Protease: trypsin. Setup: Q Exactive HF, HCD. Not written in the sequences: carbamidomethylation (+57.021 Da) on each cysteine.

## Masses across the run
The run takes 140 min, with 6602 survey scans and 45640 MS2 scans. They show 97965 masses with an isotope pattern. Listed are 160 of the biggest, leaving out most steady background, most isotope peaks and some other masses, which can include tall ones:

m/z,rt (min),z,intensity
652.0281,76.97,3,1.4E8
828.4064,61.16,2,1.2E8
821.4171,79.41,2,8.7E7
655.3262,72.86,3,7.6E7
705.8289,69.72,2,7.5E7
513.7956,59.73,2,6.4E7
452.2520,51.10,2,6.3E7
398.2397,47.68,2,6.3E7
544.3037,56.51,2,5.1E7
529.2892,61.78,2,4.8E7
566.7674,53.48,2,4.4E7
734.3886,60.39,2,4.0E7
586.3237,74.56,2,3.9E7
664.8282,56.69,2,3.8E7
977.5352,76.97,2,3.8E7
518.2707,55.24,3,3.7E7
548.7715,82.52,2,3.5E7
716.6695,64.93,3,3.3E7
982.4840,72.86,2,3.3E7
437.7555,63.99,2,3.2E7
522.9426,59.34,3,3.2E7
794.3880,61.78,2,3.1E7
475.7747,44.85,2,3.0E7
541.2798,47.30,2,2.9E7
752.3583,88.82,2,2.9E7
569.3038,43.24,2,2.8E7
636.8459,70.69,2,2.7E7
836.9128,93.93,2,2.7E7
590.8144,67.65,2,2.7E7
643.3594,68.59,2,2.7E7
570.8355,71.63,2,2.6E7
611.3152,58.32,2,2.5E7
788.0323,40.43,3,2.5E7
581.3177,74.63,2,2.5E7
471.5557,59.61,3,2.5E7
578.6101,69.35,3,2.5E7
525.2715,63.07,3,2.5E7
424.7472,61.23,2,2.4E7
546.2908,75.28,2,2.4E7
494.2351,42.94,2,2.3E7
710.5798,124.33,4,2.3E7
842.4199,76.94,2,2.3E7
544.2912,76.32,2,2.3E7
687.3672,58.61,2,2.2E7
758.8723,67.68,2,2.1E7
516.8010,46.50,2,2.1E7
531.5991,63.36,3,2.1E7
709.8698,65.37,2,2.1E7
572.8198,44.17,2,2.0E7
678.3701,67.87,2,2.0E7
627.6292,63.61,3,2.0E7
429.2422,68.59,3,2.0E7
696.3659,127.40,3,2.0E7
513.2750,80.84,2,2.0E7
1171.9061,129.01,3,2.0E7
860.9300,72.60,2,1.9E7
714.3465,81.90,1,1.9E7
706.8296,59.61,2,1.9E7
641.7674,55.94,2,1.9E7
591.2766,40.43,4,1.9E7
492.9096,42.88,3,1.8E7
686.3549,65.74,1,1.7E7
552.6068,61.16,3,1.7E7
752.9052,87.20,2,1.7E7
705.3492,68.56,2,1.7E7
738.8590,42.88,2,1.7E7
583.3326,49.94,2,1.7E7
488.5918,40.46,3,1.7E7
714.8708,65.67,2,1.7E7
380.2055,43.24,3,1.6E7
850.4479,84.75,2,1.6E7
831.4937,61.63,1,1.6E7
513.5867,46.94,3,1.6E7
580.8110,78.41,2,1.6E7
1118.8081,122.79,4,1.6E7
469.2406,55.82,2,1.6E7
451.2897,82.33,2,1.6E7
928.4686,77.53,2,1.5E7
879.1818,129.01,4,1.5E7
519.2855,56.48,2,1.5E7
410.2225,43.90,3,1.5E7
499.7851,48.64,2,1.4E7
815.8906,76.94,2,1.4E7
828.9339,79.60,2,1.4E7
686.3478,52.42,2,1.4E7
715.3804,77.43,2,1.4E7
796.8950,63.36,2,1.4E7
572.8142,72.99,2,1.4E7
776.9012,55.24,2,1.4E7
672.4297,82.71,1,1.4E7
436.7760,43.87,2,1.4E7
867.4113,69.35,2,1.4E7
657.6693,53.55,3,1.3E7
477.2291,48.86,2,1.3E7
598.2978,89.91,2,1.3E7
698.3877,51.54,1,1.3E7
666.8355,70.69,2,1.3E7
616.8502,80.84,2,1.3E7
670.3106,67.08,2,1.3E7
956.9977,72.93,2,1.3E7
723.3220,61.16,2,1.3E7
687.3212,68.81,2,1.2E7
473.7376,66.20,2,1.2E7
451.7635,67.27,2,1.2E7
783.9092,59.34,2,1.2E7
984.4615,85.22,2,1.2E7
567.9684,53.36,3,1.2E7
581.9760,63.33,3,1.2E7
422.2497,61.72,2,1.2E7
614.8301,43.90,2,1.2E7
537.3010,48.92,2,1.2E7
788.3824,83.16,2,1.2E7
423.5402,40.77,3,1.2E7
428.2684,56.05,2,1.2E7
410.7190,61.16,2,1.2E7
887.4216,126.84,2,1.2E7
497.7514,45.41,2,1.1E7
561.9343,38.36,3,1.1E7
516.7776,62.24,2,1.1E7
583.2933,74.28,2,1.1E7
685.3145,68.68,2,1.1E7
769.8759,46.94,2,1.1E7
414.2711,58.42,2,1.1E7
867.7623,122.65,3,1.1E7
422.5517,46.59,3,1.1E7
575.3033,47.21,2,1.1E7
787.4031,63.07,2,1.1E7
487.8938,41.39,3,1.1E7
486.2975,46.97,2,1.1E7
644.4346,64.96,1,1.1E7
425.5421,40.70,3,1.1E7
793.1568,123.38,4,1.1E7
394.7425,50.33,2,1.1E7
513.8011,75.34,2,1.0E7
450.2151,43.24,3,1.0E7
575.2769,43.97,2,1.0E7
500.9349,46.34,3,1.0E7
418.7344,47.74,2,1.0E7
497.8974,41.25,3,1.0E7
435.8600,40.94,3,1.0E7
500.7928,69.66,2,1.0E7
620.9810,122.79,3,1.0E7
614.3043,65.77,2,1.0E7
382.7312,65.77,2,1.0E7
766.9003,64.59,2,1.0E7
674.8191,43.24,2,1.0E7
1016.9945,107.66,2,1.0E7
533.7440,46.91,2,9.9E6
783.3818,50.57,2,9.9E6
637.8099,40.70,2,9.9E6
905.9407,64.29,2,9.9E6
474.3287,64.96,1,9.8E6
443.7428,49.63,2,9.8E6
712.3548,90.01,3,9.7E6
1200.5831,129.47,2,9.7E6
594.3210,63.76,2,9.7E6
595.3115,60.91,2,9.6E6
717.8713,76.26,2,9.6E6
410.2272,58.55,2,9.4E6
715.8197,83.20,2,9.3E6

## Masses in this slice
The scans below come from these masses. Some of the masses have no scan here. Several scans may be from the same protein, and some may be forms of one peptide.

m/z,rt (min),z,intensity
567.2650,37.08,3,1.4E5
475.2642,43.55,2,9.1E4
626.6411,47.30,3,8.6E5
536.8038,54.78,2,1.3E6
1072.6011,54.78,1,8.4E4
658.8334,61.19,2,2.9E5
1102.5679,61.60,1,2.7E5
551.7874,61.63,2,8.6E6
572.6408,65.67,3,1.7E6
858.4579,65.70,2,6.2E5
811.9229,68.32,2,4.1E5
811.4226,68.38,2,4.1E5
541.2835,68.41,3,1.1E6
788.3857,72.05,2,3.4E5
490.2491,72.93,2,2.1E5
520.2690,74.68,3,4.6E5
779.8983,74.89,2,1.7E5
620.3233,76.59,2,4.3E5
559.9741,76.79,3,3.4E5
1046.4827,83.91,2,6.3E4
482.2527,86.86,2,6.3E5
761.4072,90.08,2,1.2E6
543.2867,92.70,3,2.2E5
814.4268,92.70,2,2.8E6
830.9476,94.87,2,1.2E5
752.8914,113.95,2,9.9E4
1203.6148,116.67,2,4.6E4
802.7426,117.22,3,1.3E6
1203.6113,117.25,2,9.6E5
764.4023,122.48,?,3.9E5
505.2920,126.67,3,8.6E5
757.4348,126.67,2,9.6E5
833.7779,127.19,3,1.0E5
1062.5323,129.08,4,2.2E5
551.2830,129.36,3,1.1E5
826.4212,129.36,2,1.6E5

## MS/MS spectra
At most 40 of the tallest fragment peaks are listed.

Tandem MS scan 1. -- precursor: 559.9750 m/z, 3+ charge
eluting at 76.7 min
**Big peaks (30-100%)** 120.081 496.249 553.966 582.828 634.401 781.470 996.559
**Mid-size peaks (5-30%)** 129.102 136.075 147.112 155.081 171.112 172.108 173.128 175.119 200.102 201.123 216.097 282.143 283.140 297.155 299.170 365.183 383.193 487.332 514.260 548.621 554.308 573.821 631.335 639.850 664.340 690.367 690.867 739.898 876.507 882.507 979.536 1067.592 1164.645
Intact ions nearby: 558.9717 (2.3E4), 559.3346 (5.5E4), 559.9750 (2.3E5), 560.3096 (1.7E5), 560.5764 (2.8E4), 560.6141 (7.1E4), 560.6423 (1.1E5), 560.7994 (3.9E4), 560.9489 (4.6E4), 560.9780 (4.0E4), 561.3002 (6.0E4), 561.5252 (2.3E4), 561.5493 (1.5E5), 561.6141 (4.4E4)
Proposed peptide: QAVTNPANTFFAIKR (99%)
Source protein: Chaperone protein DnaK (dnaK, A0A7T8EAF8, Shewanella algae)
Fragment assignments: 120.081 is immonium F; 171.112 is internal AV; 172.108 is a2; 173.128 is internal VT-CO; 175.119 is y1; 200.102 is b2; 201.123 is internal VT; 216.097 is internal TN; 282.143 is b3-NH3; 283.140 is internal NPA; 299.170 is b3; 383.193 is b4-NH3; 487.332 is y4; 496.249 is b5-H2O; 514.260 is b5; 553.966 is prec-H2O+++; 573.821 is y10-H2O++; 582.828 is y10++; 631.335 is y11-NH3++; 634.401 is y5; 639.850 is y11++; 664.340 is b7-H2O; 690.367 is y12++; 690.867 is y12++ M+1; 781.470 is y6; 979.536 is y8-NH3; 996.559 is y8; 1067.592 is y9; 1164.645 is y10

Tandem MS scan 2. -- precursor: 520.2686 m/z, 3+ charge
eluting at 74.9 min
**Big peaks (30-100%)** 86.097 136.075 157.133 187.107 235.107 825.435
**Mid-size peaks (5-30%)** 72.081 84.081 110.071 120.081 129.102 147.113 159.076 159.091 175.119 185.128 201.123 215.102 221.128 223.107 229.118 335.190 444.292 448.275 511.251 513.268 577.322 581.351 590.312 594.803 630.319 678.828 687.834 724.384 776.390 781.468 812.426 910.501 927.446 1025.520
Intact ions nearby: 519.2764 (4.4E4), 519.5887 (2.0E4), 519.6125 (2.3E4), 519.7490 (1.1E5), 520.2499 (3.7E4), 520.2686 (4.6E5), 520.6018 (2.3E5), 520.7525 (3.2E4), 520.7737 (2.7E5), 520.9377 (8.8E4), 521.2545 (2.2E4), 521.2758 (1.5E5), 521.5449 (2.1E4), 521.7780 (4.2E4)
Proposed peptide: ALDAYDESLHGVLR (99%)
Source protein: Small ribosomal subunit protein uS9 (rpsI, A0A9E4KAZ9, Candidatus Thiodiazotropha)
Fragment assignments: 72.081 is immonium V; 86.097 is immonium L/I; 110.071 is immonium H; 136.075 is immonium Y; 157.133 is a2; 175.119 is y1; 185.128 is b2; 201.123 is internal SL; 229.118 is internal LD; 235.107 is internal AY; 444.292 is y4; 513.268 is y9++; 581.351 is y5; 594.803 is y10++; 630.319 is y11++; 678.828 is y12-H2O++; 687.834 is y12++; 781.468 is y7; 910.501 is y8

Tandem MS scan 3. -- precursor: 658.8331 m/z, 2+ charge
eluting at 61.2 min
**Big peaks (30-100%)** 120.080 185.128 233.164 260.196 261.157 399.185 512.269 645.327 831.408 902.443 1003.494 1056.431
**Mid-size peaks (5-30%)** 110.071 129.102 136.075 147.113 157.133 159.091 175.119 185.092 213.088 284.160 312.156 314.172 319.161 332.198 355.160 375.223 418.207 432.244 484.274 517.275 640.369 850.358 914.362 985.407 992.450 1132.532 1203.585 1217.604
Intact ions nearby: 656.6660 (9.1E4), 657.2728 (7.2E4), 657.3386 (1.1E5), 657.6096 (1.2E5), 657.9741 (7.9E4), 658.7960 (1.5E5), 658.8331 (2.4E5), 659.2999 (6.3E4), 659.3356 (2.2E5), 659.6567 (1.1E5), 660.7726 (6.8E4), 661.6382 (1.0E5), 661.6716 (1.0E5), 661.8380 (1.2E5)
Proposed peptide: IAETAWQVNER (99%)
Source protein: ATP-dependent protease ATPase subunit HslU (hslU, A0A9E4KFU0, Candidatus Thiodiazotropha)
Fragment assignments: 157.133 is a2; 159.091 is immonium W; 175.119 is y1; 185.128 is b2; 314.172 is b3; 418.207 is y3; 517.275 is y4; 645.327 is y5; 831.408 is y6; 902.443 is y7; 1003.494 is y8; 1132.532 is y9; 1203.585 is y10

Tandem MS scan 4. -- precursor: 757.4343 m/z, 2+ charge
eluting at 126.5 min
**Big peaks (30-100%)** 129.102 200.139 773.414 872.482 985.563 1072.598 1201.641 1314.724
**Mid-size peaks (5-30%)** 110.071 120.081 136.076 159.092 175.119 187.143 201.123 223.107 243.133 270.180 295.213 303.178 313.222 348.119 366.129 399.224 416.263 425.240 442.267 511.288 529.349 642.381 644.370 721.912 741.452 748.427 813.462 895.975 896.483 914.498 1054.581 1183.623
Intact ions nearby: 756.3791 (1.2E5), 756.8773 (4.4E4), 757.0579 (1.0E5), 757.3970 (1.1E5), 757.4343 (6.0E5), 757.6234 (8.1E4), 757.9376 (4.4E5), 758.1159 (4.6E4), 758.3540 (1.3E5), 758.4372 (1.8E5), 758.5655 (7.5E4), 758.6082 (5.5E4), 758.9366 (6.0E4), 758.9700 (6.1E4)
Proposed peptide: AKLESLVEDLIQR (99%)
Source protein: Chaperone protein DnaK (dnaK, A0A7T8EAF8, Shewanella algae)
Fragment assignments: 175.119 is y1; 200.139 is b2; 201.123 is internal SL; 243.133 is internal LE; 295.213 is b3-H2O; 303.178 is y2; 313.222 is b3; 416.263 is y3; 425.240 is b4-NH3; 442.267 is b4; 511.288 is b5-H2O; 529.349 is y4; 642.381 is b6; 644.370 is y5; 721.912 is y12++; 741.452 is b7; 748.427 is prec-H2O++; 773.414 is y6; 872.482 is y7; 985.563 is y8; 1054.581 is y9-H2O; 1072.598 is y9; 1183.623 is y10-H2O; 1201.641 is y10; 1314.724 is y11

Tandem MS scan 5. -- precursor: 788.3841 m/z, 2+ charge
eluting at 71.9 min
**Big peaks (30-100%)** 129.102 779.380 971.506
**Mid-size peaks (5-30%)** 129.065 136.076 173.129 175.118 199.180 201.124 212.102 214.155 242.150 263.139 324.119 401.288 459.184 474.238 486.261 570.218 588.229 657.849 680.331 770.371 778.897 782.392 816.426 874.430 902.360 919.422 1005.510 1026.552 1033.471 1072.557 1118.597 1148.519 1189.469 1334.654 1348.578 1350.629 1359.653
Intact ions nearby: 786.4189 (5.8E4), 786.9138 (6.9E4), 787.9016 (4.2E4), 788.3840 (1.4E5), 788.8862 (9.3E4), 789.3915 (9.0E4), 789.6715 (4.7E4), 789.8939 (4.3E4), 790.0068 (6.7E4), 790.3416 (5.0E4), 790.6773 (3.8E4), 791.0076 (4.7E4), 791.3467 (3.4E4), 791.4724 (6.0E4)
Proposed peptide: IIEADNGDAWVESR picked at isotope +1 (70%)
Fragment assignments: 175.118 is y1; 199.180 is a2; 919.422 is y8; 1033.471 is y9; 1148.519 is y10; 1348.578 is y12

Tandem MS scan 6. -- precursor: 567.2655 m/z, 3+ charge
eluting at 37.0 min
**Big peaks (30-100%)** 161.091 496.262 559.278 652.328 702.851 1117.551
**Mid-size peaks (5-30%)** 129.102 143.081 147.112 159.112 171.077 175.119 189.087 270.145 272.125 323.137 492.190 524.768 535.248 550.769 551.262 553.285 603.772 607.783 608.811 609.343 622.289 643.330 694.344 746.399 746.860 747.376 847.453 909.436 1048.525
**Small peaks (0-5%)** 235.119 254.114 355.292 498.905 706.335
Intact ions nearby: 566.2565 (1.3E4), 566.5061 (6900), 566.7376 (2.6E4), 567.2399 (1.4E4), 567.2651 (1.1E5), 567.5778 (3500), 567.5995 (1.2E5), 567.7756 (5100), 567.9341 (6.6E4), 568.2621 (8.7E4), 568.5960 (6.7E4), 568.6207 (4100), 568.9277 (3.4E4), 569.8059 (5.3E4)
Proposed peptide: unknown

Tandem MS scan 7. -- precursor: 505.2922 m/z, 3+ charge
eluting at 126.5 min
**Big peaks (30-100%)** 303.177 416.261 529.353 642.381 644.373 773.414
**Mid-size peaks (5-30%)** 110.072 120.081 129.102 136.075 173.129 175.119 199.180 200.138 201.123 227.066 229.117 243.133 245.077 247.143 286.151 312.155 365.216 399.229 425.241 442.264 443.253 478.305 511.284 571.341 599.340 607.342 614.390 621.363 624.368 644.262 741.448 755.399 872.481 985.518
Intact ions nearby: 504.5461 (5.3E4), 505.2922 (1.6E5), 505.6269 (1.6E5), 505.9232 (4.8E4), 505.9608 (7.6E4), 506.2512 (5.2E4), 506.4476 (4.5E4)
Same neutral mass as scan 4, in a different charge state and at about the same time. Shared peaks include that scan's b6, b7, y1, y2, y3, y5, y6 and y7.
Proposed peptide: AKLESLVEDLIQR (98%)
Source protein: Chaperone protein DnaK (dnaK, A0A7T8EAF8, Shewanella algae)
Fragment assignments: 173.129 is internal SL-CO; 175.119 is y1; 200.138 is b2; 201.123 is internal SL; 227.066 is internal ED-H2O; 229.117 is internal VE; 243.133 is internal LE; 245.077 is internal ED; 286.151 is y2-NH3; 303.177 is y2; 416.261 is y3; 425.241 is b4-NH3; 442.264 is b4; 443.253 is internal LESL; 511.284 is b5-H2O; 614.390 is a6; 624.368 is b6-H2O; 642.381 is b6; 644.373 is y5; 741.448 is b7; 755.399 is y6-H2O; 773.414 is y6; 872.481 is y7; 985.518 is b9

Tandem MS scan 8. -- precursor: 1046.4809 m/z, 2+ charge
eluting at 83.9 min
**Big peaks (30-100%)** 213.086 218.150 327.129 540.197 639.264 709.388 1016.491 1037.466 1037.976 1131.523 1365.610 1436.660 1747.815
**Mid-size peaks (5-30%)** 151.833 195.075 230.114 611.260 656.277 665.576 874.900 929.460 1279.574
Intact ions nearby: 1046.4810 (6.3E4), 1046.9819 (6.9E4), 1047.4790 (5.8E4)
Proposed peptide: QTDPDVASFDSGYGSAYLAK (90%)
Source protein: 1,4-dihydroxy-2-naphthoyl-CoA synthase (menB, A0AAD1KDG7, Shewanella algae)
Fragment assignments: 213.086 is b2-NH3; 218.150 is y2; 230.114 is b2; 327.129 is b3-H2O; 540.197 is b5-NH3; 639.264 is b6-NH3; 656.277 is b6; 709.388 is y7; 929.460 is y9; 1016.491 is y10; 1037.466 is prec-H2O++; 1037.976 is prec-NH3++; 1131.523 is y11; 1365.610 is y13; 1436.660 is y14; 1747.815 is y17

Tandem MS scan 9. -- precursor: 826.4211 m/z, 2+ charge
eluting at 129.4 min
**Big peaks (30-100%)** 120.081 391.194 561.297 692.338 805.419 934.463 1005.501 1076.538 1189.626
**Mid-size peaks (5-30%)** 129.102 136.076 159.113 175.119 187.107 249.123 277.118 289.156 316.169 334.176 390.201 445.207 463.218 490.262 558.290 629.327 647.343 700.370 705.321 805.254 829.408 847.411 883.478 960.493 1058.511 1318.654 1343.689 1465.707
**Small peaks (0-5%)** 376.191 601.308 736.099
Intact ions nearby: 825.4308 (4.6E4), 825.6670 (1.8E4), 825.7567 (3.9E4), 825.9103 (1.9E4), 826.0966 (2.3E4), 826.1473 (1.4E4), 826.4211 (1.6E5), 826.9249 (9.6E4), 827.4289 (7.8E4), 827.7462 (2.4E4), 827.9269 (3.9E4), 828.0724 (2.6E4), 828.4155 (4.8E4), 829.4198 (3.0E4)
Proposed peptide: SVFELAAELMAVSER (99%)
Source protein: Acetyltransferase component of pyruvate dehydrogenase complex (aceF, A0A9E4KB75, Candidatus Thiodiazotropha)
Fragment assignments: 120.081 is immonium F; 159.113 is a2; 175.119 is y1; 187.107 is b2; 249.123 is internal FE-CO; 277.118 is internal FE; 316.169 is b3-H2O; 334.176 is b3; 390.201 is internal FEL; 391.194 is y3; 445.207 is b4-H2O; 463.218 is b4; 490.262 is y4; 558.290 is b5-H2O; 561.297 is y5; 629.327 is b6-H2O; 647.343 is b6; 692.338 is y6; 700.370 is b7-H2O; 805.419 is y7; 829.408 is b8-H2O; 847.411 is b8; 934.463 is y8; 960.493 is b9; 1005.501 is y9; 1076.538 is y10; 1189.626 is y11; 1318.654 is y12

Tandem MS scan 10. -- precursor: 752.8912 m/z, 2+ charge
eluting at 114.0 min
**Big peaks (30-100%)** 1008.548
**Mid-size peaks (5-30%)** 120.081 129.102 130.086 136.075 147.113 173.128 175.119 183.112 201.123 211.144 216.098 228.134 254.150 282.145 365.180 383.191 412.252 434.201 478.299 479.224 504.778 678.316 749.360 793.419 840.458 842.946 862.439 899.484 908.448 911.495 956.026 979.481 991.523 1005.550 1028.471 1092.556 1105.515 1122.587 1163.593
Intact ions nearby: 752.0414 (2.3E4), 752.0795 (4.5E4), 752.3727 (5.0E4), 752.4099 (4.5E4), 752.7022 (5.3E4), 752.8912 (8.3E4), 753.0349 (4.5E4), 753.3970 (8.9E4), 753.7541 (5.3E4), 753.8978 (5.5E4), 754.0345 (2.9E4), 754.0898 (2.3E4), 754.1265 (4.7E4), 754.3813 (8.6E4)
Proposed peptide: (-17.03)-QAVTNPANTFFAIK (99%)
Source protein: Chaperone protein DnaK (dnaK, A0A7T8EAF8, Shewanella algae)
Fragment assignments: 120.081 is immonium F; 129.102 is y1-H2O; 130.086 is y1-NH3; 147.113 is y1; 173.128 is internal VT-CO; 183.112 is internal VT-H2O; 201.123 is internal VT; 216.098 is internal TN; 254.150 is a3; 282.145 is b3; 365.180 is b4-H2O; 383.191 is b4; 434.201 is internal ANTF; 478.299 is y4; 479.224 is b5-H2O; 504.778 is y9++; 840.458 is y7; 911.495 is y8; 991.523 is y9-NH3; 1008.548 is y9; 1122.587 is y10

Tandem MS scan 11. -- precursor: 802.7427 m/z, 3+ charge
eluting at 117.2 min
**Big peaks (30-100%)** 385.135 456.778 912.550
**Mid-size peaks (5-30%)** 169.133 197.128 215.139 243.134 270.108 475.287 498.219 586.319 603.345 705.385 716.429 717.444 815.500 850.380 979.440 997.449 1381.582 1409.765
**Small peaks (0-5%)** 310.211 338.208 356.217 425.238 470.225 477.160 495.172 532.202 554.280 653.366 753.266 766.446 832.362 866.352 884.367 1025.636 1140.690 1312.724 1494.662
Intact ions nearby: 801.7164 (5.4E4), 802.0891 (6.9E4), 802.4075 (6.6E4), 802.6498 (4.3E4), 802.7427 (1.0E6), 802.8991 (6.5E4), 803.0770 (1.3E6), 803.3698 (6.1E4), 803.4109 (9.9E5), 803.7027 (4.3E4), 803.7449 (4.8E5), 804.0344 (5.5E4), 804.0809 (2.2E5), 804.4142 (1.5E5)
Proposed peptide: ELLSEYDFPGDDLPVIQGSALK (99%)
Source protein: Elongation factor Tu (tuf2_2, A0AAD1K851, Shewanella algae)
Fragment assignments: 169.133 is internal PV-CO; 197.128 is internal PV; 215.139 is a2; 243.134 is b2; 270.108 is internal PGD; 310.211 is internal LPV; 338.208 is b3-H2O; 356.217 is b3; 385.135 is internal PGDD; 425.238 is b4-H2O; 456.778 is y9++; 475.287 is y5; 495.172 is internal SEYD; 498.219 is internal PGDDL; 554.280 is b5-H2O; 586.319 is y6-NH3; 603.345 is y6; 705.385 is y14++; 716.429 is y7; 815.500 is y8; 850.380 is b7; 912.550 is y9; 979.440 is b8-H2O; 997.449 is b8; 1025.636 is y10; 1381.582 is b12; 1409.765 is y14; 1494.662 is b13

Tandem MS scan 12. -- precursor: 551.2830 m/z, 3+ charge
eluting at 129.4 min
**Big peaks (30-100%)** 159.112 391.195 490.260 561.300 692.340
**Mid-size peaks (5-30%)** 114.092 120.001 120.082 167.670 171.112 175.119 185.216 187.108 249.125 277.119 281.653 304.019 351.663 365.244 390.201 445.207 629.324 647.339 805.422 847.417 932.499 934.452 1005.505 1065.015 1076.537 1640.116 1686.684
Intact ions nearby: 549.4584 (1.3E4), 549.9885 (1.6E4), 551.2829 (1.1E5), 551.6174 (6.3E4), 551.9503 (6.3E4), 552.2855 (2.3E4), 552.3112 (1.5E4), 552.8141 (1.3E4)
Same neutral mass as scan 9, at another charge and at about the same time. Recurring here: that scan's y1, y3, y4, y5, y6, y7, y9 and y10.
Proposed peptide: SVFELAAELMAVSER (99%)
Source protein: Acetyltransferase component of pyruvate dehydrogenase complex (aceF, A0A9E4KB75, Candidatus Thiodiazotropha)
Fragment assignments: 120.082 is immonium F; 159.112 is a2; 171.112 is internal AV; 175.119 is y1; 187.108 is b2; 249.125 is internal FE-CO; 277.119 is internal FE; 390.201 is internal FEL; 391.195 is y3; 445.207 is b4-H2O; 490.260 is y4; 561.300 is y5; 629.324 is b6-H2O; 647.339 is b6; 692.340 is y6; 805.422 is y7; 847.417 is b8; 1005.505 is y9; 1076.537 is y10

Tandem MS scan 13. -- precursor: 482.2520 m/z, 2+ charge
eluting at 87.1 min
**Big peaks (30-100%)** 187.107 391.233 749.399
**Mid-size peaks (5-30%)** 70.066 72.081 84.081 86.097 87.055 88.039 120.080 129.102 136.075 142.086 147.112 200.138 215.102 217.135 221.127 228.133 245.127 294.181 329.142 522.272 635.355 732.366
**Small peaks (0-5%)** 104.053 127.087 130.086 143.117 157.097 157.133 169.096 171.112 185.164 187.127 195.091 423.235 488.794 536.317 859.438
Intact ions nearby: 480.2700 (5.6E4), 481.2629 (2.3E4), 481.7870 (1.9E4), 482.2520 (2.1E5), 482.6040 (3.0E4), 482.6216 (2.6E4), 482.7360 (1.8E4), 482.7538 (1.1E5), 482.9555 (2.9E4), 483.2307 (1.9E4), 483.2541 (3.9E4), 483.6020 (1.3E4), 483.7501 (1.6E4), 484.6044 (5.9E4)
Proposed peptide: DVNIMPFK (99%)
Source protein: a variant or close relative of Chaperone protein DnaK (dnaK, A0A7T8EAF8, Shewanella algae)
Fragment assignments: 70.066 is immonium P; 72.081 is immonium V; 84.081 is immonium K-NH3; 86.097 is immonium L/I; 87.055 is immonium N; 88.039 is a1; 104.053 is immonium M; 120.080 is immonium F; 129.102 is y1-H2O; 130.086 is y1-NH3; 147.112 is y1; 187.107 is a2; 200.138 is internal NI-CO; 215.102 is b2; 217.135 is internal PF-CO; 228.133 is internal NI; 245.127 is internal PF; 294.181 is y2; 329.142 is b3; 391.233 is y3; 522.272 is y4; 635.355 is y5; 732.366 is y6-NH3; 749.399 is y6

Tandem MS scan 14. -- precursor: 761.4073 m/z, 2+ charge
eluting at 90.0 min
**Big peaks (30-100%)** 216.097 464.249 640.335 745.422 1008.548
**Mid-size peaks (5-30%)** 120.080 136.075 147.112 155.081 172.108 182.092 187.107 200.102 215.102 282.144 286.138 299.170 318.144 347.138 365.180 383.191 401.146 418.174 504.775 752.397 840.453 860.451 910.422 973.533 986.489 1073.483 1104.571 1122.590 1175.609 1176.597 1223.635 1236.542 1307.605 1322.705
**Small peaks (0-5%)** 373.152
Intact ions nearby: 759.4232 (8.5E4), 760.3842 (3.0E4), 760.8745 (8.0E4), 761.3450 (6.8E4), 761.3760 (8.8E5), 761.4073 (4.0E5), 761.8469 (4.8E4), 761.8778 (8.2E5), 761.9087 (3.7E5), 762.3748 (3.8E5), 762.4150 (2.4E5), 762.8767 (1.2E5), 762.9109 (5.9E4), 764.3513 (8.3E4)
Against scan 10, the neutral mass is about 17.03 Da heavier. The peaks in common include scan 10's y1, y7, y9, y9++ and y10. Moved by the same mass: that scan's b3 to 299.170.
Proposed peptide: QAVTNPANTFFAIK (90%)
Source protein: Chaperone protein DnaK (dnaK, A0A7T8EAF8, Shewanella algae)
Fragment assignments: 120.080 is immonium F; 147.112 is y1; 172.108 is a2; 182.092 is b2-H2O; 200.102 is b2; 282.144 is b3-NH3; 299.170 is b3; 383.191 is b4-NH3; 504.775 is y9++; 752.397 is prec-H2O++; 840.453 is y7; 1008.548 is y9; 1104.571 is y10-H2O; 1122.590 is y10; 1223.635 is y11; 1322.705 is y12

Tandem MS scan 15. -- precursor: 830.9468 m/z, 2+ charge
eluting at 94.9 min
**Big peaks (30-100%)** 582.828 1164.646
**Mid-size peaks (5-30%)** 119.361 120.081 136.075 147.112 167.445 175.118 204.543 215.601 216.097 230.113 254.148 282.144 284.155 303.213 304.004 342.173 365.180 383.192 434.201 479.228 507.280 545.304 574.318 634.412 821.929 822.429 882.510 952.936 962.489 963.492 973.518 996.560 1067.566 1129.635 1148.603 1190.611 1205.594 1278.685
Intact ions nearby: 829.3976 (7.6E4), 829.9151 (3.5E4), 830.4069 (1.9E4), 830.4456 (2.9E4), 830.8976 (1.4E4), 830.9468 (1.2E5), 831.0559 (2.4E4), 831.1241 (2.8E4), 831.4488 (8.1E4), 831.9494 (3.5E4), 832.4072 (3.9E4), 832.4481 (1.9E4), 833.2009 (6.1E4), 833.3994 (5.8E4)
Against scan 1, the neutral mass is about 17.02 Da lighter. The peaks in common include scan 1's y1, y8, y10 and y10++. Shifted by that mass: scan 1's b3 to 282.144.
Proposed peptide: (-17.03)-QAVTNPANTFFAIKR (99%)
Source protein: Chaperone protein DnaK (dnaK, A0A7T8EAF8, Shewanella algae)
Fragment assignments: 120.081 is immonium F; 175.118 is y1; 216.097 is internal TN; 254.148 is a3; 282.144 is b3; 303.213 is y2; 365.180 is b4-H2O; 383.192 is b4; 434.201 is internal ANTF; 479.228 is b5-H2O; 574.318 is y10-NH3++; 582.828 is y10++; 821.929 is prec-H2O++; 822.429 is prec-NH3++; 882.510 is y7; 996.560 is y8; 1164.646 is y10; 1278.685 is y11

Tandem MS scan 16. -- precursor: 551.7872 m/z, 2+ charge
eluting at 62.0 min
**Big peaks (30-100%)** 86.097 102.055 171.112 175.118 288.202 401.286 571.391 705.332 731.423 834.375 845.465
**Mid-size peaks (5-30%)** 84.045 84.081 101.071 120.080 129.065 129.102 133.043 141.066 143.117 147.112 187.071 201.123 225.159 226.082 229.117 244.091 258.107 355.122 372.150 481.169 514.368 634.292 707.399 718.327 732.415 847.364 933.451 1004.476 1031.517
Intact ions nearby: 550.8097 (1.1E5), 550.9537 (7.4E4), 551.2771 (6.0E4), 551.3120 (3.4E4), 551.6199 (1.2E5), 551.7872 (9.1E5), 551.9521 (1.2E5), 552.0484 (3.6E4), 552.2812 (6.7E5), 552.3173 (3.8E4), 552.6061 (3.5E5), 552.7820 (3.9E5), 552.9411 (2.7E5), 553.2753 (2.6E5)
Proposed peptide: AGENCGILLR (99%)
Source protein: Elongation factor Tu (tuf2_2, A0AAD1K851, Shewanella algae)
Fragment assignments: 84.045 is immonium E-H2O; 86.097 is immonium L/I; 101.071 is a2; 102.055 is immonium E; 129.065 is b2; 133.043 is immonium C(cam); 175.118 is y1; 187.071 is internal GE; 226.082 is internal EN-H2O; 244.091 is internal EN; 258.107 is b3; 288.202 is y2; 355.122 is b4-NH3; 372.150 is b4; 401.286 is y3; 514.368 is y4; 571.391 is y5; 731.423 is y6; 845.465 is y7; 1031.517 is y9
Probable second peptide in the scan: VAVEACVEAR, 2+, precursor 552.28. Ions: 171.112 is b2; 634.292 is y5; 705.332 is y6; 834.375 is y7; 1004.476 is y9

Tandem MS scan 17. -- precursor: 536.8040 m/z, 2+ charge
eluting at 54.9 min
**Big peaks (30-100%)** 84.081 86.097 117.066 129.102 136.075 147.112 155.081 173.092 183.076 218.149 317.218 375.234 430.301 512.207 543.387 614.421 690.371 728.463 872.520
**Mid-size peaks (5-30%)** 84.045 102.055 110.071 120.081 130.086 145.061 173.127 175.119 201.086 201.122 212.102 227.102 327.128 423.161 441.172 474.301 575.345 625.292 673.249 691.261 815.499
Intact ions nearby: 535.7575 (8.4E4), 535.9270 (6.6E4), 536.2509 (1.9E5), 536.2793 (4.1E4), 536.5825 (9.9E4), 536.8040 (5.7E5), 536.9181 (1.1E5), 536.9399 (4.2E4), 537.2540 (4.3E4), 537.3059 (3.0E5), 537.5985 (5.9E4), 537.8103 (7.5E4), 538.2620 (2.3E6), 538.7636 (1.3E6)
Proposed peptide: EAGSNALIVAK (99%)
Fragment assignments: 84.045 is immonium E-H2O; 84.081 is immonium K-NH3; 86.097 is immonium L/I; 102.055 is a1; 117.066 is internal GS-CO; 129.102 is y1-H2O; 130.086 is y1-NH3; 145.061 is internal GS; 147.112 is y1; 173.092 is a2; 183.076 is b2-H2O; 201.086 is b2; 201.122 is y2-NH3; 218.149 is y2; 317.218 is y3; 327.128 is b4-H2O; 430.301 is y4; 441.172 is b5-H2O; 512.207 is b6-H2O; 543.387 is y5; 614.421 is y6; 625.292 is b7-H2O; 728.463 is y7; 815.499 is y8; 872.520 is y9

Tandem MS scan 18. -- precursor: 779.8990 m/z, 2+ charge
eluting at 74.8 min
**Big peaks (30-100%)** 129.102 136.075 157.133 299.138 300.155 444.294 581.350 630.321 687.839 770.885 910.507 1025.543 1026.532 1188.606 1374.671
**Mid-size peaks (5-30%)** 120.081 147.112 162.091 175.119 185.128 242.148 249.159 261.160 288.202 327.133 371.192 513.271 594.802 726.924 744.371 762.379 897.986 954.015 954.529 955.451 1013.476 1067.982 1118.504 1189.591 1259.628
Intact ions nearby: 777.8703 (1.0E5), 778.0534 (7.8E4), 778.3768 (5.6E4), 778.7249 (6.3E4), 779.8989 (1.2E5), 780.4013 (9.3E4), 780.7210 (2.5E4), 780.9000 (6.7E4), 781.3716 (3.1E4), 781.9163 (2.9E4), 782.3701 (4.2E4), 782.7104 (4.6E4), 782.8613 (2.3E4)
Same neutral mass as scan 2, in a different charge state and at about the same time. Recurring here: scan 2's y1, y4, y5, y8, y9++, y10++, y11++ and y12++.
Proposed peptide: ALDAYDESLHGVLR (99%)
Source protein: Small ribosomal subunit protein uS9 (rpsI, A0A9E4KAZ9, Candidatus Thiodiazotropha)
Fragment assignments: 136.075 is immonium Y; 157.133 is a2; 175.119 is y1; 185.128 is b2; 288.202 is y2; 300.155 is b3; 371.192 is b4; 444.294 is y4; 513.271 is y9++; 581.350 is y5; 594.802 is y10++; 630.321 is y11++; 687.839 is y12++; 744.371 is y13++; 770.885 is prec-H2O++; 910.507 is y8; 1025.543 is y9; 1188.606 is y10; 1259.628 is y11; 1374.671 is y12

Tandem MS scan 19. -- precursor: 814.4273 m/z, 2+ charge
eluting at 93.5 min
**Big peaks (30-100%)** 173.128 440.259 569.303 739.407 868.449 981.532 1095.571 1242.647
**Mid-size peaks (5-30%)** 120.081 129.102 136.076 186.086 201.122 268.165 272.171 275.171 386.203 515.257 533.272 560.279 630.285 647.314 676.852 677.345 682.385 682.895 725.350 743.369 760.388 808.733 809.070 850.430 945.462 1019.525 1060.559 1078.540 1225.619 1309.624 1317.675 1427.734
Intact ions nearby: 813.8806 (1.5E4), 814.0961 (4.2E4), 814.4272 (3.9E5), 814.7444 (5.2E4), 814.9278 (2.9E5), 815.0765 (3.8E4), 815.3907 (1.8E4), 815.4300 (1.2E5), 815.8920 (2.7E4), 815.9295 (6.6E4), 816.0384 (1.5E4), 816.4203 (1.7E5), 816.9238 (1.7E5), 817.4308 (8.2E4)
Proposed peptide: SLGQFNLEGIEPAPR (99%)
Source protein: Chaperone protein DnaK (dnaK, A0A7T8EAF8, Shewanella algae)
Fragment assignments: 120.081 is immonium F; 173.128 is a2; 186.086 is internal GQ; 201.122 is b2; 272.171 is y2; 386.203 is b4; 440.259 is y4; 515.257 is b5-H2O; 533.272 is b5; 569.303 is y5; 630.285 is b6-NH3; 647.314 is b6; 676.852 is y12-H2O++; 677.345 is y12-NH3++; 682.385 is y6; 739.407 is y7; 743.369 is b7-NH3; 760.388 is b7; 850.430 is y8-H2O; 868.449 is y8; 981.532 is y9; 1078.540 is y10-NH3; 1095.571 is y10; 1225.619 is y11-NH3; 1242.647 is y11; 1427.734 is y13

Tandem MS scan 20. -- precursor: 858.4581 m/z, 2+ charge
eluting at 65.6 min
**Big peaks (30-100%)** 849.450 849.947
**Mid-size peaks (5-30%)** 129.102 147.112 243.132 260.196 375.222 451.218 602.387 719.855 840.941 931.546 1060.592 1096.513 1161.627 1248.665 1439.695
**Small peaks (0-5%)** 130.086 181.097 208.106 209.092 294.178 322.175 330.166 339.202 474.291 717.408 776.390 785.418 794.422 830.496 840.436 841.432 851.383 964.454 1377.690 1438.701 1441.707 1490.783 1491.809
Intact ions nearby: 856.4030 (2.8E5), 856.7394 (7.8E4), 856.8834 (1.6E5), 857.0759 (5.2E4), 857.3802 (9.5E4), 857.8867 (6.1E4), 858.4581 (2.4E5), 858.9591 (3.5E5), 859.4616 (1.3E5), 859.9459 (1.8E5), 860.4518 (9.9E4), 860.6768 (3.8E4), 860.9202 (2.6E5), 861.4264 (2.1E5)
Proposed peptide: QPLESTETLDKVDIK (99%)
Source protein: Small ribosomal subunit protein uS9 (rpsI, A0A9E4KAZ9, Candidatus Thiodiazotropha)
Fragment assignments: 129.102 is y1-H2O; 130.086 is y1-NH3; 147.112 is y1; 208.106 is b2-H2O; 209.092 is b2-NH3; 243.132 is internal LE; 260.196 is y2; 322.175 is b3-NH3; 330.166 is internal LES; 339.202 is b3; 375.222 is y3; 451.218 is b4-NH3; 474.291 is y4; 602.387 is y5; 717.408 is y6; 719.855 is b13-H2O++; 776.390 is b14-H2O++; 794.422 is y14++; 830.496 is y7; 849.450 is prec-H2O++; 849.947 is prec-NH3++; 931.546 is y8; 1060.592 is y9; 1096.513 is b10-H2O; 1161.627 is y10; 1248.665 is y11; 1377.690 is y12; 1438.701 is b13-H2O; 1439.695 is b13-NH3; 1490.783 is y13

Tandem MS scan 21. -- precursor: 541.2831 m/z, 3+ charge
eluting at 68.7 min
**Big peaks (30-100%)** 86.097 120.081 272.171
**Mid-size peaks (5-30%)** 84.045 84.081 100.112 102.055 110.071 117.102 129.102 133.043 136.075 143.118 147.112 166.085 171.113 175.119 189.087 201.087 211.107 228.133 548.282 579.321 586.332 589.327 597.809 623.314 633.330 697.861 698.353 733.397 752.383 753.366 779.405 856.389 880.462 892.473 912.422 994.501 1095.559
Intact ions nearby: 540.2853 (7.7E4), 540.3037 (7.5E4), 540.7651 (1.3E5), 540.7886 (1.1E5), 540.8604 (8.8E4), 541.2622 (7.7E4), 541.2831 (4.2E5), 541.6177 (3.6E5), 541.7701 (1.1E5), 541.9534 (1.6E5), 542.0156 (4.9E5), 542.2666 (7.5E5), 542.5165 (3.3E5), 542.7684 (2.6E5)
Proposed peptide: VQEAVTNFFGKEPR (99%)
Source protein: Chaperone protein DnaK (dnaK, A0A7T8EAF8, Shewanella algae)
Fragment assignments: 84.045 is immonium E-H2O; 84.081 is immonium K-NH3; 102.055 is immonium E; 120.081 is immonium F; 175.119 is y1; 211.107 is b2-NH3; 228.133 is b2; 272.171 is y2; 548.282 is y9++; 586.332 is y5; 597.809 is y10++; 633.330 is y11++; 697.861 is y12++; 733.397 is y6; 753.366 is y13-NH3++; 880.462 is y7; 994.501 is y8; 1095.559 is y9

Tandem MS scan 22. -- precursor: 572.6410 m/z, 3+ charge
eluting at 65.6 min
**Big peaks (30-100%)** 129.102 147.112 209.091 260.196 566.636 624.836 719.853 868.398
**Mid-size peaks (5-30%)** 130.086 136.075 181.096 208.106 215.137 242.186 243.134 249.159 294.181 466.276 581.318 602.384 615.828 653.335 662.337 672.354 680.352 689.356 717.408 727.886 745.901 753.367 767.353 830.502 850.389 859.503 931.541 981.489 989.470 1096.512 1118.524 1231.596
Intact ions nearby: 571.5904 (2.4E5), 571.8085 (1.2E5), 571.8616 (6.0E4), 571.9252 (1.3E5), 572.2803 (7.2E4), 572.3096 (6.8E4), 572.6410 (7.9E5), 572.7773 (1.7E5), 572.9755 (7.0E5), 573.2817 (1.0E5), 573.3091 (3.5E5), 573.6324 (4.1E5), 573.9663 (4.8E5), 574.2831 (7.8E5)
Same neutral mass as scan 20, in a different charge state and at about the same time. Shared peaks include scan 20's y1, y2, y5, y6, y7 and y8.
Proposed peptide: QPLESTETLDKVDIK (99%)
Source protein: Small ribosomal subunit protein uS9 (rpsI, A0A9E4KAZ9, Candidatus Thiodiazotropha)
Fragment assignments: 129.102 is y1-H2O; 130.086 is y1-NH3; 147.112 is y1; 208.106 is b2-H2O; 209.091 is b2-NH3; 215.137 is internal TL; 242.186 is y2-H2O; 243.134 is internal LE; 260.196 is y2; 466.276 is y8++; 566.636 is prec-H2O+++; 581.318 is y10++; 602.384 is y5; 615.828 is y11-H2O++; 624.836 is y11++; 662.337 is b12-H2O++; 680.352 is y12-H2O++; 689.356 is y12++; 717.408 is y6; 719.853 is b13-H2O++; 745.901 is y13++; 767.353 is b7-H2O; 830.502 is y7; 868.398 is b8-H2O; 931.541 is y8; 981.489 is b9-H2O; 1096.512 is b10-H2O

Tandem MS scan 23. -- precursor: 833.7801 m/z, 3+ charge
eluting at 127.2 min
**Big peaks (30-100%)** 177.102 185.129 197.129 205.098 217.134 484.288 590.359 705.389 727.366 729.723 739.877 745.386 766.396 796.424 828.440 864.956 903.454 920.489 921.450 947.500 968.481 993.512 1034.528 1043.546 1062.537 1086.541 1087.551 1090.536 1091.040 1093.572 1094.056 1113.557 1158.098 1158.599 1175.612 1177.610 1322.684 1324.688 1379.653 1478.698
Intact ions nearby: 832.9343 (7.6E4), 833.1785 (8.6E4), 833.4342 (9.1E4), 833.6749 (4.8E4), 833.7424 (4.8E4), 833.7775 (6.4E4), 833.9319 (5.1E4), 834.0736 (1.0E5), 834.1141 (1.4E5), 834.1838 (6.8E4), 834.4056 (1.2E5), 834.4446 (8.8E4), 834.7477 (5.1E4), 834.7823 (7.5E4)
Proposed peptide: ALETVEQHGIVFIDELDKVTSR (90%)
Source protein: ATP-dependent protease ATPase subunit HslU (hslU, A0A9E4KFU0, Candidatus Thiodiazotropha)
Fragment assignments: 185.129 is b2; 590.359 is y5; 705.389 is y6; 796.424 is y14++; 864.956 is y15++; 920.489 is y16-NH3++; 947.500 is y8; 993.512 is y17++; 1034.528 is y18-NH3++; 1062.537 is y9; 1093.572 is y19++; 1158.098 is y20++; 1158.599 is y10-NH3; 1175.612 is y10; 1177.610 is b11; 1322.684 is y11; 1324.688 is b12

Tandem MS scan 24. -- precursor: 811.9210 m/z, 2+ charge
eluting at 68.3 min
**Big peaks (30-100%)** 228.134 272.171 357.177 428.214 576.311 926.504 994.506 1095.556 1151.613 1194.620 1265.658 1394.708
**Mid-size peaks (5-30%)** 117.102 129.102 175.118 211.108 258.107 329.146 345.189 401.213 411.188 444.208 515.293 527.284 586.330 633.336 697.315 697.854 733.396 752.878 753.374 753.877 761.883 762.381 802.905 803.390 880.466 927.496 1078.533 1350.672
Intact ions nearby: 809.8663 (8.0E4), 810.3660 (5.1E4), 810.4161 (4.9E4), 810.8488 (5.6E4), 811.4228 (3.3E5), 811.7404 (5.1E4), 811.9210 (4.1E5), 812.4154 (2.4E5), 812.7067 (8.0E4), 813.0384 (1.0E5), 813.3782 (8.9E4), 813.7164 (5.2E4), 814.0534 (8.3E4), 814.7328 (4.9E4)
Proposed peptide: VQEAVTNFFGKEPR picked at isotope +1 (99%)
Source protein: Chaperone protein DnaK (dnaK, A0A7T8EAF8, Shewanella algae)
Fragment assignments: 175.118 is y1; 211.108 is b2-NH3; 228.134 is b2; 258.107 is internal QE; 272.171 is y2; 329.146 is internal QEA; 357.177 is b3; 401.213 is y3; 411.188 is b4-NH3; 428.214 is b4; 527.284 is b5; 586.330 is y5; 633.336 is y11++; 697.854 is y12++; 733.396 is y6; 752.878 is y13-H2O++; 753.374 is y13-NH3++; 753.877 is y13-NH3++ M+1; 761.883 is y13++; 762.381 is y13++ M+1; 802.905 is prec-NH3++; 880.466 is y7; 994.506 is y8; 1078.533 is y9-NH3; 1095.556 is y9; 1194.620 is y10; 1265.658 is y11; 1350.672 is b12; 1394.708 is y12

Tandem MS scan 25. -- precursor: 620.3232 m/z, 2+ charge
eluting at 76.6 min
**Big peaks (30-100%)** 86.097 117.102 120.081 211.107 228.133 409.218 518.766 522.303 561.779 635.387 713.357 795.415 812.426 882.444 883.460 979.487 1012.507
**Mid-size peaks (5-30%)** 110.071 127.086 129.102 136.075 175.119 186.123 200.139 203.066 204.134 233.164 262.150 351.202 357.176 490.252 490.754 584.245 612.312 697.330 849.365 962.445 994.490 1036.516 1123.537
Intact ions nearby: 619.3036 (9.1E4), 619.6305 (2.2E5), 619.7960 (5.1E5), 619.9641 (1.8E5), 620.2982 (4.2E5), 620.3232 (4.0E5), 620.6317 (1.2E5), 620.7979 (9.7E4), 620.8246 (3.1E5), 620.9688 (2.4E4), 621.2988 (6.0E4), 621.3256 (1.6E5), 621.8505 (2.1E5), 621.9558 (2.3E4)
Relative to scan 21, this peptide measures about 382.20 Da lighter. Shared peaks include scan 21's b2. Shifted by that mass: that scan's y5 to 204.134 (y2 here), y6 to 351.202 (y3 here), y8 to 612.312 (y5 here), y9 to 713.357 (y6 here).
Proposed peptide: VQEAVTNFFGK (99%)
Source protein: Chaperone protein DnaK (dnaK, A0A7T8EAF8, Shewanella algae)
Fragment assignments: 120.081 is immonium F; 129.102 is y1-H2O; 186.123 is y2-H2O; 200.139 is a2; 204.134 is y2; 211.107 is b2-NH3; 228.133 is b2; 351.202 is y3; 357.176 is b3; 561.779 is y10-H2O++; 612.312 is y5; 713.357 is y6; 812.426 is y7; 883.460 is y8; 994.490 is y9-H2O; 1012.507 is y9; 1036.516 is b9; 1123.537 is y10-NH3
Probable second peptide in the scan: SDGPSCLIFSR, 2+, precursor 619.80. Ions: 175.119 is y1; 203.066 is b2; 262.150 is y2; 409.218 is y3; 522.303 is y4; 635.387 is y5; 795.415 is y6; 882.444 is y7

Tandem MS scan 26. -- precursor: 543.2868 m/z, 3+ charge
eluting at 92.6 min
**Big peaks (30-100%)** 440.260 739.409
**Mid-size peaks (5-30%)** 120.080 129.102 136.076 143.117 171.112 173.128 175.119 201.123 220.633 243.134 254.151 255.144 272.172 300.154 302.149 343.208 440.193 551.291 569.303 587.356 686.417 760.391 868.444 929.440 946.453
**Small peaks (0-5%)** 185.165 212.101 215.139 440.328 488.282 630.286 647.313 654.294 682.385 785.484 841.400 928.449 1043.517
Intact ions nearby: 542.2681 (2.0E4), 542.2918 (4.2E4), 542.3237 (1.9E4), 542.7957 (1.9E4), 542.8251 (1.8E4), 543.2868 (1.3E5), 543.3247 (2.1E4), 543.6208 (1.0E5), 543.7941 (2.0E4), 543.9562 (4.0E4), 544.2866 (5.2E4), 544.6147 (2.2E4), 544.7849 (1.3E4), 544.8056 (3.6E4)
The same neutral mass as scan 19, at another charge. Shared peaks include that scan's b6, b7, y2, y4, y5, y6, y7 and y8.
Proposed peptide: SLGQFNLEGIEPAPR (99%)
Source protein: Chaperone protein DnaK (dnaK, A0A7T8EAF8, Shewanella algae)
Fragment assignments: 120.080 is immonium F; 143.117 is internal LG-CO; 171.112 is internal LG; 173.128 is a2; 175.119 is y1; 201.123 is b2; 215.139 is internal LE-CO; 220.633 is y4++; 243.134 is internal LE; 255.144 is y2-NH3; 272.172 is y2; 300.154 is internal LEG; 343.208 is y3; 440.260 is y4; 551.291 is y5-H2O; 569.303 is y5; 630.286 is b6-NH3; 647.313 is b6; 682.385 is y6; 739.409 is y7; 760.391 is b7; 868.444 is y8; 928.449 is b9-H2O; 929.440 is b9-NH3; 946.453 is b9

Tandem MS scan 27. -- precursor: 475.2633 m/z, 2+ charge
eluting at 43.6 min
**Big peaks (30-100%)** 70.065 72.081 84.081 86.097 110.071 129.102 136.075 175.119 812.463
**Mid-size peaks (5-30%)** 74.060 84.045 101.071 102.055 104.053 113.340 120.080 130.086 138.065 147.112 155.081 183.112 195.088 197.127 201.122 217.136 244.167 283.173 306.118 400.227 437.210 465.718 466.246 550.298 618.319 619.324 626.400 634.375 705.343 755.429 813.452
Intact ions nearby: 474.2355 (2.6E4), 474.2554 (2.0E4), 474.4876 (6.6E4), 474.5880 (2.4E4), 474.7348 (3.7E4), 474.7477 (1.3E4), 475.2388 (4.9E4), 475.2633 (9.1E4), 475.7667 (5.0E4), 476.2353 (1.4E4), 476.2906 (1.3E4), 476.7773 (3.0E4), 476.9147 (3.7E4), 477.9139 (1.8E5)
Proposed peptide: HGELLPQR (99%)
Source protein: Isocitrate dehydrogenase (TUM17379_29170, A0A1S2AGL5, Shewanella algae)
Fragment assignments: 70.065 is immonium P; 84.045 is immonium E-H2O; 86.097 is immonium L/I; 101.071 is immonium Q; 102.055 is immonium E; 110.071 is immonium H; 175.119 is y1; 195.088 is b2; 306.118 is b3-H2O; 400.227 is y3; 437.210 is b4; 550.298 is b5; 626.400 is y5; 755.429 is y6; 812.463 is y7

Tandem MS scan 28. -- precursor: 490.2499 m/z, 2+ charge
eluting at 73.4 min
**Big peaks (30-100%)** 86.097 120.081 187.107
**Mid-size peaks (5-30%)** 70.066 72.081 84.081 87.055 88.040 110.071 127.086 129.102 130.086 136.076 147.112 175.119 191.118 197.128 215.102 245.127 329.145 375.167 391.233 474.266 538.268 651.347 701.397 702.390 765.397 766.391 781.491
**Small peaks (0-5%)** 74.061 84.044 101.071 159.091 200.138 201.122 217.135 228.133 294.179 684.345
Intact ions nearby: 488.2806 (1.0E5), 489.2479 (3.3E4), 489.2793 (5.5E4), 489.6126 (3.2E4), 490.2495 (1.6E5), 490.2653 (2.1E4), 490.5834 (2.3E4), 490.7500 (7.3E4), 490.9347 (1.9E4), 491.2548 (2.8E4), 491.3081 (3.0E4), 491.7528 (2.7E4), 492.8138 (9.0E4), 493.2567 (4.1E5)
Against scan 13, this peptide measures about 16.00 Da heavier. Recurring here: scan 13's b2, b3, y1, y2 and y3. Shifted by that mass: that scan's y4 to 538.268, y5 to 651.347, y6 to 765.397.
Proposed peptide: DVNIM(+15.99)PFK (99%)
Source protein: a variant or close relative of Chaperone protein DnaK (dnaK, A0A7T8EAF8, Shewanella algae)
Fragment assignments: 70.066 is immonium P; 72.081 is immonium V; 84.081 is immonium K-NH3; 86.097 is immonium L/I; 87.055 is immonium N; 88.040 is a1; 120.081 is immonium F; 129.102 is y1-H2O; 130.086 is y1-NH3; 147.112 is y1; 187.107 is a2; 200.138 is internal NI-CO; 215.102 is b2; 217.135 is internal PF-CO; 228.133 is internal NI; 245.127 is internal PF; 294.179 is y2; 329.145 is b3; 375.167 is internal NIM(+15.99); 391.233 is y3; 474.266 is y4-CH4SO; 538.268 is y4; 651.347 is y5; 701.397 is y6-CH4SO; 765.397 is y6

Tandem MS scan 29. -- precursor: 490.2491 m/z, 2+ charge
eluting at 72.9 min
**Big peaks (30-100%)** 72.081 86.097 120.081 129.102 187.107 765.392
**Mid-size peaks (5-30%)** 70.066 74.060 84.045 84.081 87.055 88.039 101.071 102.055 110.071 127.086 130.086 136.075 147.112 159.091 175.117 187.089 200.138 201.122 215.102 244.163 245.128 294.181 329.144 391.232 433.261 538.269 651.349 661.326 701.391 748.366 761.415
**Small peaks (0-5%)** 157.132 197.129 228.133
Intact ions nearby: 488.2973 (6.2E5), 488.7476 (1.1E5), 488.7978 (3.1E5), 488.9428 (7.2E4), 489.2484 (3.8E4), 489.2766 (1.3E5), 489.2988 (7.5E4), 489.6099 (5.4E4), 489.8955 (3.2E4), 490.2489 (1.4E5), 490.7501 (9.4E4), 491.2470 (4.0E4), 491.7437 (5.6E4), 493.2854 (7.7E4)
Same precursor as scan 28 and at about the same time. Shared peaks include scan 28's b2, b3, y1, y2, y3, y4, y5 and y6.
Proposed peptide: DVNIM(+15.99)PFK (99%)
Source protein: a variant or close relative of Chaperone protein DnaK (dnaK, A0A7T8EAF8, Shewanella algae)
Fragment assignments: 70.066 is immonium P; 72.081 is immonium V; 84.081 is immonium K-NH3; 86.097 is immonium L/I; 87.055 is immonium N; 88.039 is a1; 120.081 is immonium F; 129.102 is y1-H2O; 130.086 is y1-NH3; 147.112 is y1; 187.107 is a2; 200.138 is internal NI-CO; 215.102 is b2; 228.133 is internal NI; 245.128 is internal PF; 294.181 is y2; 329.144 is b3; 391.232 is y3; 538.269 is y4; 651.349 is y5; 701.391 is y6-CH4SO; 748.366 is y6-NH3; 765.392 is y6

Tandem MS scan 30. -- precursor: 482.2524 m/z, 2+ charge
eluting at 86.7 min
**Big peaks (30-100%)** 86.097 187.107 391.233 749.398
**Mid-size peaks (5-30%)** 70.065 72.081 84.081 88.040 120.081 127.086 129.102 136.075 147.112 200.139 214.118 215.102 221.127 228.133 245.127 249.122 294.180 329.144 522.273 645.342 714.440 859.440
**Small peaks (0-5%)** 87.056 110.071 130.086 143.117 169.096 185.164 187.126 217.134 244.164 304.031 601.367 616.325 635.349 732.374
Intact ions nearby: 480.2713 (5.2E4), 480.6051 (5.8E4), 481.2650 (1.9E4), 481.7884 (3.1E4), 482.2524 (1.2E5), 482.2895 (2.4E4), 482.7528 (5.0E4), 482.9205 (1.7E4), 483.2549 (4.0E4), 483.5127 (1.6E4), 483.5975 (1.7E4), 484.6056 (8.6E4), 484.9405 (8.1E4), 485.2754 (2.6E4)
The same precursor as scan 13 and at about the same time. Recurring here: scan 13's b2, b3, y1, y2, y3, y4 and y6.
Proposed peptide: DVNIMPFK (99%)
Source protein: a variant or close relative of Chaperone protein DnaK (dnaK, A0A7T8EAF8, Shewanella algae)
Fragment assignments: 70.065 is immonium P; 72.081 is immonium V; 84.081 is immonium K-NH3; 86.097 is immonium L/I; 87.056 is immonium N; 88.040 is a1; 120.081 is immonium F; 129.102 is y1-H2O; 130.086 is y1-NH3; 147.112 is y1; 187.107 is a2; 200.139 is internal NI-CO; 214.118 is internal VN; 215.102 is b2; 217.134 is internal PF-CO; 228.133 is internal NI; 245.127 is internal PF; 294.180 is y2; 329.144 is b3; 391.233 is y3; 522.273 is y4; 732.374 is y6-NH3; 749.398 is y6

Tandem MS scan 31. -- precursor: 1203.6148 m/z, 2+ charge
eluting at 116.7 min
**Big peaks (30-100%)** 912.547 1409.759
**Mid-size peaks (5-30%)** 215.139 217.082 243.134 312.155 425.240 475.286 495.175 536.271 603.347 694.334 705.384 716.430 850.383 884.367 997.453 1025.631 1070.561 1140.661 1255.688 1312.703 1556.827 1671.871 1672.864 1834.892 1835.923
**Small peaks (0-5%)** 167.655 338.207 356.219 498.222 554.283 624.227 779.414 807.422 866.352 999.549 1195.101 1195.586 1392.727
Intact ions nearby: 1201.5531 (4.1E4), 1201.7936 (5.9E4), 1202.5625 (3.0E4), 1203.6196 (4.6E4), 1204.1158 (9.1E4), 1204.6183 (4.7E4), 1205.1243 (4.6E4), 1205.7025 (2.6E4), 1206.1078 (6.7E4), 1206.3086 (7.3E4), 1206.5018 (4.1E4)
Same neutral mass as scan 11, at another charge. The peaks in common include that scan's b8, y5, y6, y7, y9, y10, y14 and y14++.
Proposed peptide: ELLSEYDFPGDDLPVIQGSALK (99%)
Source protein: Elongation factor Tu (tuf2_2, A0AAD1K851, Shewanella algae)
Fragment assignments: 215.139 is a2; 217.082 is internal SE; 243.134 is b2; 338.207 is b3-H2O; 356.219 is b3; 425.240 is b4-H2O; 475.286 is y5; 495.175 is internal SEYD; 498.222 is internal PGDDL; 554.283 is b5-H2O; 603.347 is y6; 705.384 is y14++; 716.430 is y7; 850.383 is b7; 912.547 is y9; 997.453 is b8; 1025.631 is y10; 1140.661 is y11; 1195.101 is prec-NH3++; 1255.688 is y12; 1312.703 is y13; 1392.727 is y14-NH3; 1409.759 is y14; 1556.827 is y15; 1671.871 is y16; 1672.864 is y16 M+1

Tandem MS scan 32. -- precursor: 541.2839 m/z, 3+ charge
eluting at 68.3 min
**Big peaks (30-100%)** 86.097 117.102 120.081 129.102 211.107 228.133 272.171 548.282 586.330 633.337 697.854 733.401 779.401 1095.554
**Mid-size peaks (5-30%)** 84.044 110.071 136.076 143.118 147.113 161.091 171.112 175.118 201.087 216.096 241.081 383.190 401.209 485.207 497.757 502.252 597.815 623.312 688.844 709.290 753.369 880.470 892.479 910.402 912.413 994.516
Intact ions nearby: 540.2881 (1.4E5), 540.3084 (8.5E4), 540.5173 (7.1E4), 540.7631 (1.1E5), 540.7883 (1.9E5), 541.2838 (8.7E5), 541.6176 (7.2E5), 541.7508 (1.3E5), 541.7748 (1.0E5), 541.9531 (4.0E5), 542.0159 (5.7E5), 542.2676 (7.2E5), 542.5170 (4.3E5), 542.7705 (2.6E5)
Same precursor as scan 21 and at about the same time. The peaks in common include that scan's y6, y7, y8, y9, y9++, y10++, y11++ and y12++.
Proposed peptide: VQEAVTNFFGKEPR (99%)
Source protein: Chaperone protein DnaK (dnaK, A0A7T8EAF8, Shewanella algae)
Fragment assignments: 84.044 is immonium E-H2O; 120.081 is immonium F; 143.118 is internal AV-CO; 171.112 is internal AV; 175.118 is y1; 201.087 is internal EA; 211.107 is b2-NH3; 216.096 is internal TN; 228.133 is b2; 272.171 is y2; 401.209 is y3; 497.757 is y8++; 548.282 is y9++; 586.330 is y5; 597.815 is y10++; 633.337 is y11++; 688.844 is y12-H2O++; 697.854 is y12++; 733.401 is y6; 753.369 is y13-NH3++; 880.470 is y7; 994.516 is y8; 1095.554 is y9

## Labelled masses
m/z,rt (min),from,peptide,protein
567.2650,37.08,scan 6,unknown,-
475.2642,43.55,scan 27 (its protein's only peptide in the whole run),HGELLPQR,Isocitrate dehydrogenase (A0A1S2AGL5) (rests on one peptide)
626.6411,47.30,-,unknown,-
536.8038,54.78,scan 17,EAGSNALIVAK,-
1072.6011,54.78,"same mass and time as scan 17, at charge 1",EAGSNALIVAK,-
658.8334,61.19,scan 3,IAETAWQVNER,hslU
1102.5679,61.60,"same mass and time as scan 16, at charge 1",AGENCGILLR,Elongation factor Tu (A0AAD1K851)
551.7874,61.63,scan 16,AGENCGILLR,Elongation factor Tu (A0AAD1K851)
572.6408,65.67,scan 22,QPLESTETLDKVDIK,rpsI
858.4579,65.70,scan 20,QPLESTETLDKVDIK,rpsI
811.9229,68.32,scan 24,VQEAVTNFFGKEPR picked at isotope +1,dnaK
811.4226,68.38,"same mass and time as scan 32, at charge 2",VQEAVTNFFGKEPR,dnaK
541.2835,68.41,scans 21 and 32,VQEAVTNFFGKEPR,dnaK
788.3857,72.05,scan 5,IIEADNGDAWVESR picked at isotope +1 (uncertain),-
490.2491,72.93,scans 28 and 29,DVNIM(+15.99)PFK,a variant or close relative of dnaK
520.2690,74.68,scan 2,ALDAYDESLHGVLR,rpsI
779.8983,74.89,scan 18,ALDAYDESLHGVLR,rpsI
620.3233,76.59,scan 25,VQEAVTNFFGK,dnaK
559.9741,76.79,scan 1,QAVTNPANTFFAIKR,dnaK
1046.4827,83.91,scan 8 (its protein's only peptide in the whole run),QTDPDVASFDSGYGSAYLAK,menB (rests on one peptide)
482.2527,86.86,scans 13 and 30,DVNIMPFK,a variant or close relative of dnaK
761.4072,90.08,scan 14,QAVTNPANTFFAIK,dnaK
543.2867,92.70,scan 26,SLGQFNLEGIEPAPR,dnaK
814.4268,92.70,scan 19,SLGQFNLEGIEPAPR,dnaK
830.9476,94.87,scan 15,(-17.03)-QAVTNPANTFFAIKR,dnaK
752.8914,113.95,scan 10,(-17.03)-QAVTNPANTFFAIK,dnaK
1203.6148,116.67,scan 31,ELLSEYDFPGDDLPVIQGSALK,Elongation factor Tu (A0AAD1K851)
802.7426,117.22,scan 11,ELLSEYDFPGDDLPVIQGSALK,Elongation factor Tu (A0AAD1K851)
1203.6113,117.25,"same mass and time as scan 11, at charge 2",ELLSEYDFPGDDLPVIQGSALK,Elongation factor Tu (A0AAD1K851)
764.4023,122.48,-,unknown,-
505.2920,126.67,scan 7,AKLESLVEDLIQR,dnaK
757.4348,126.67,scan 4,AKLESLVEDLIQR,dnaK
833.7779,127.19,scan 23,ALETVEQHGIVFIDELDKVTSR,hslU
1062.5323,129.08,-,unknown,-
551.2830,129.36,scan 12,SVFELAAELMAVSER,aceF
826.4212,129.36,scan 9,SVFELAAELMAVSER,aceF

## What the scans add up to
- Scans 1, 4, 7, 10, 13, 14, 15, 19, 21, 24, 25, 26, 28, 29, 30 and 32: 7 peptides of Chaperone protein DnaK (dnaK, A0A7T8EAF8, Shewanella algae) or of its close relatives.
- Scans 2, 18, 20 and 22: 2 peptides of Small ribosomal subunit protein uS9 (rpsI, A0A9E4KAZ9, Candidatus Thiodiazotropha). These scans cover residues 49-63 and 85-98 of its 129 residues.
- Scans 3 and 23: 2 peptides of ATP-dependent protease ATPase subunit HslU (hslU, A0A9E4KFU0, Candidatus Thiodiazotropha). These scans cover residues 245-266 and 379-389 of its 446 residues.
- Scans 11, 16 and 31: 2 peptides of Elongation factor Tu (tuf2_2, A0AAD1K851, Shewanella algae). These scans cover residues 156-177 and 271-280 of its 394 residues.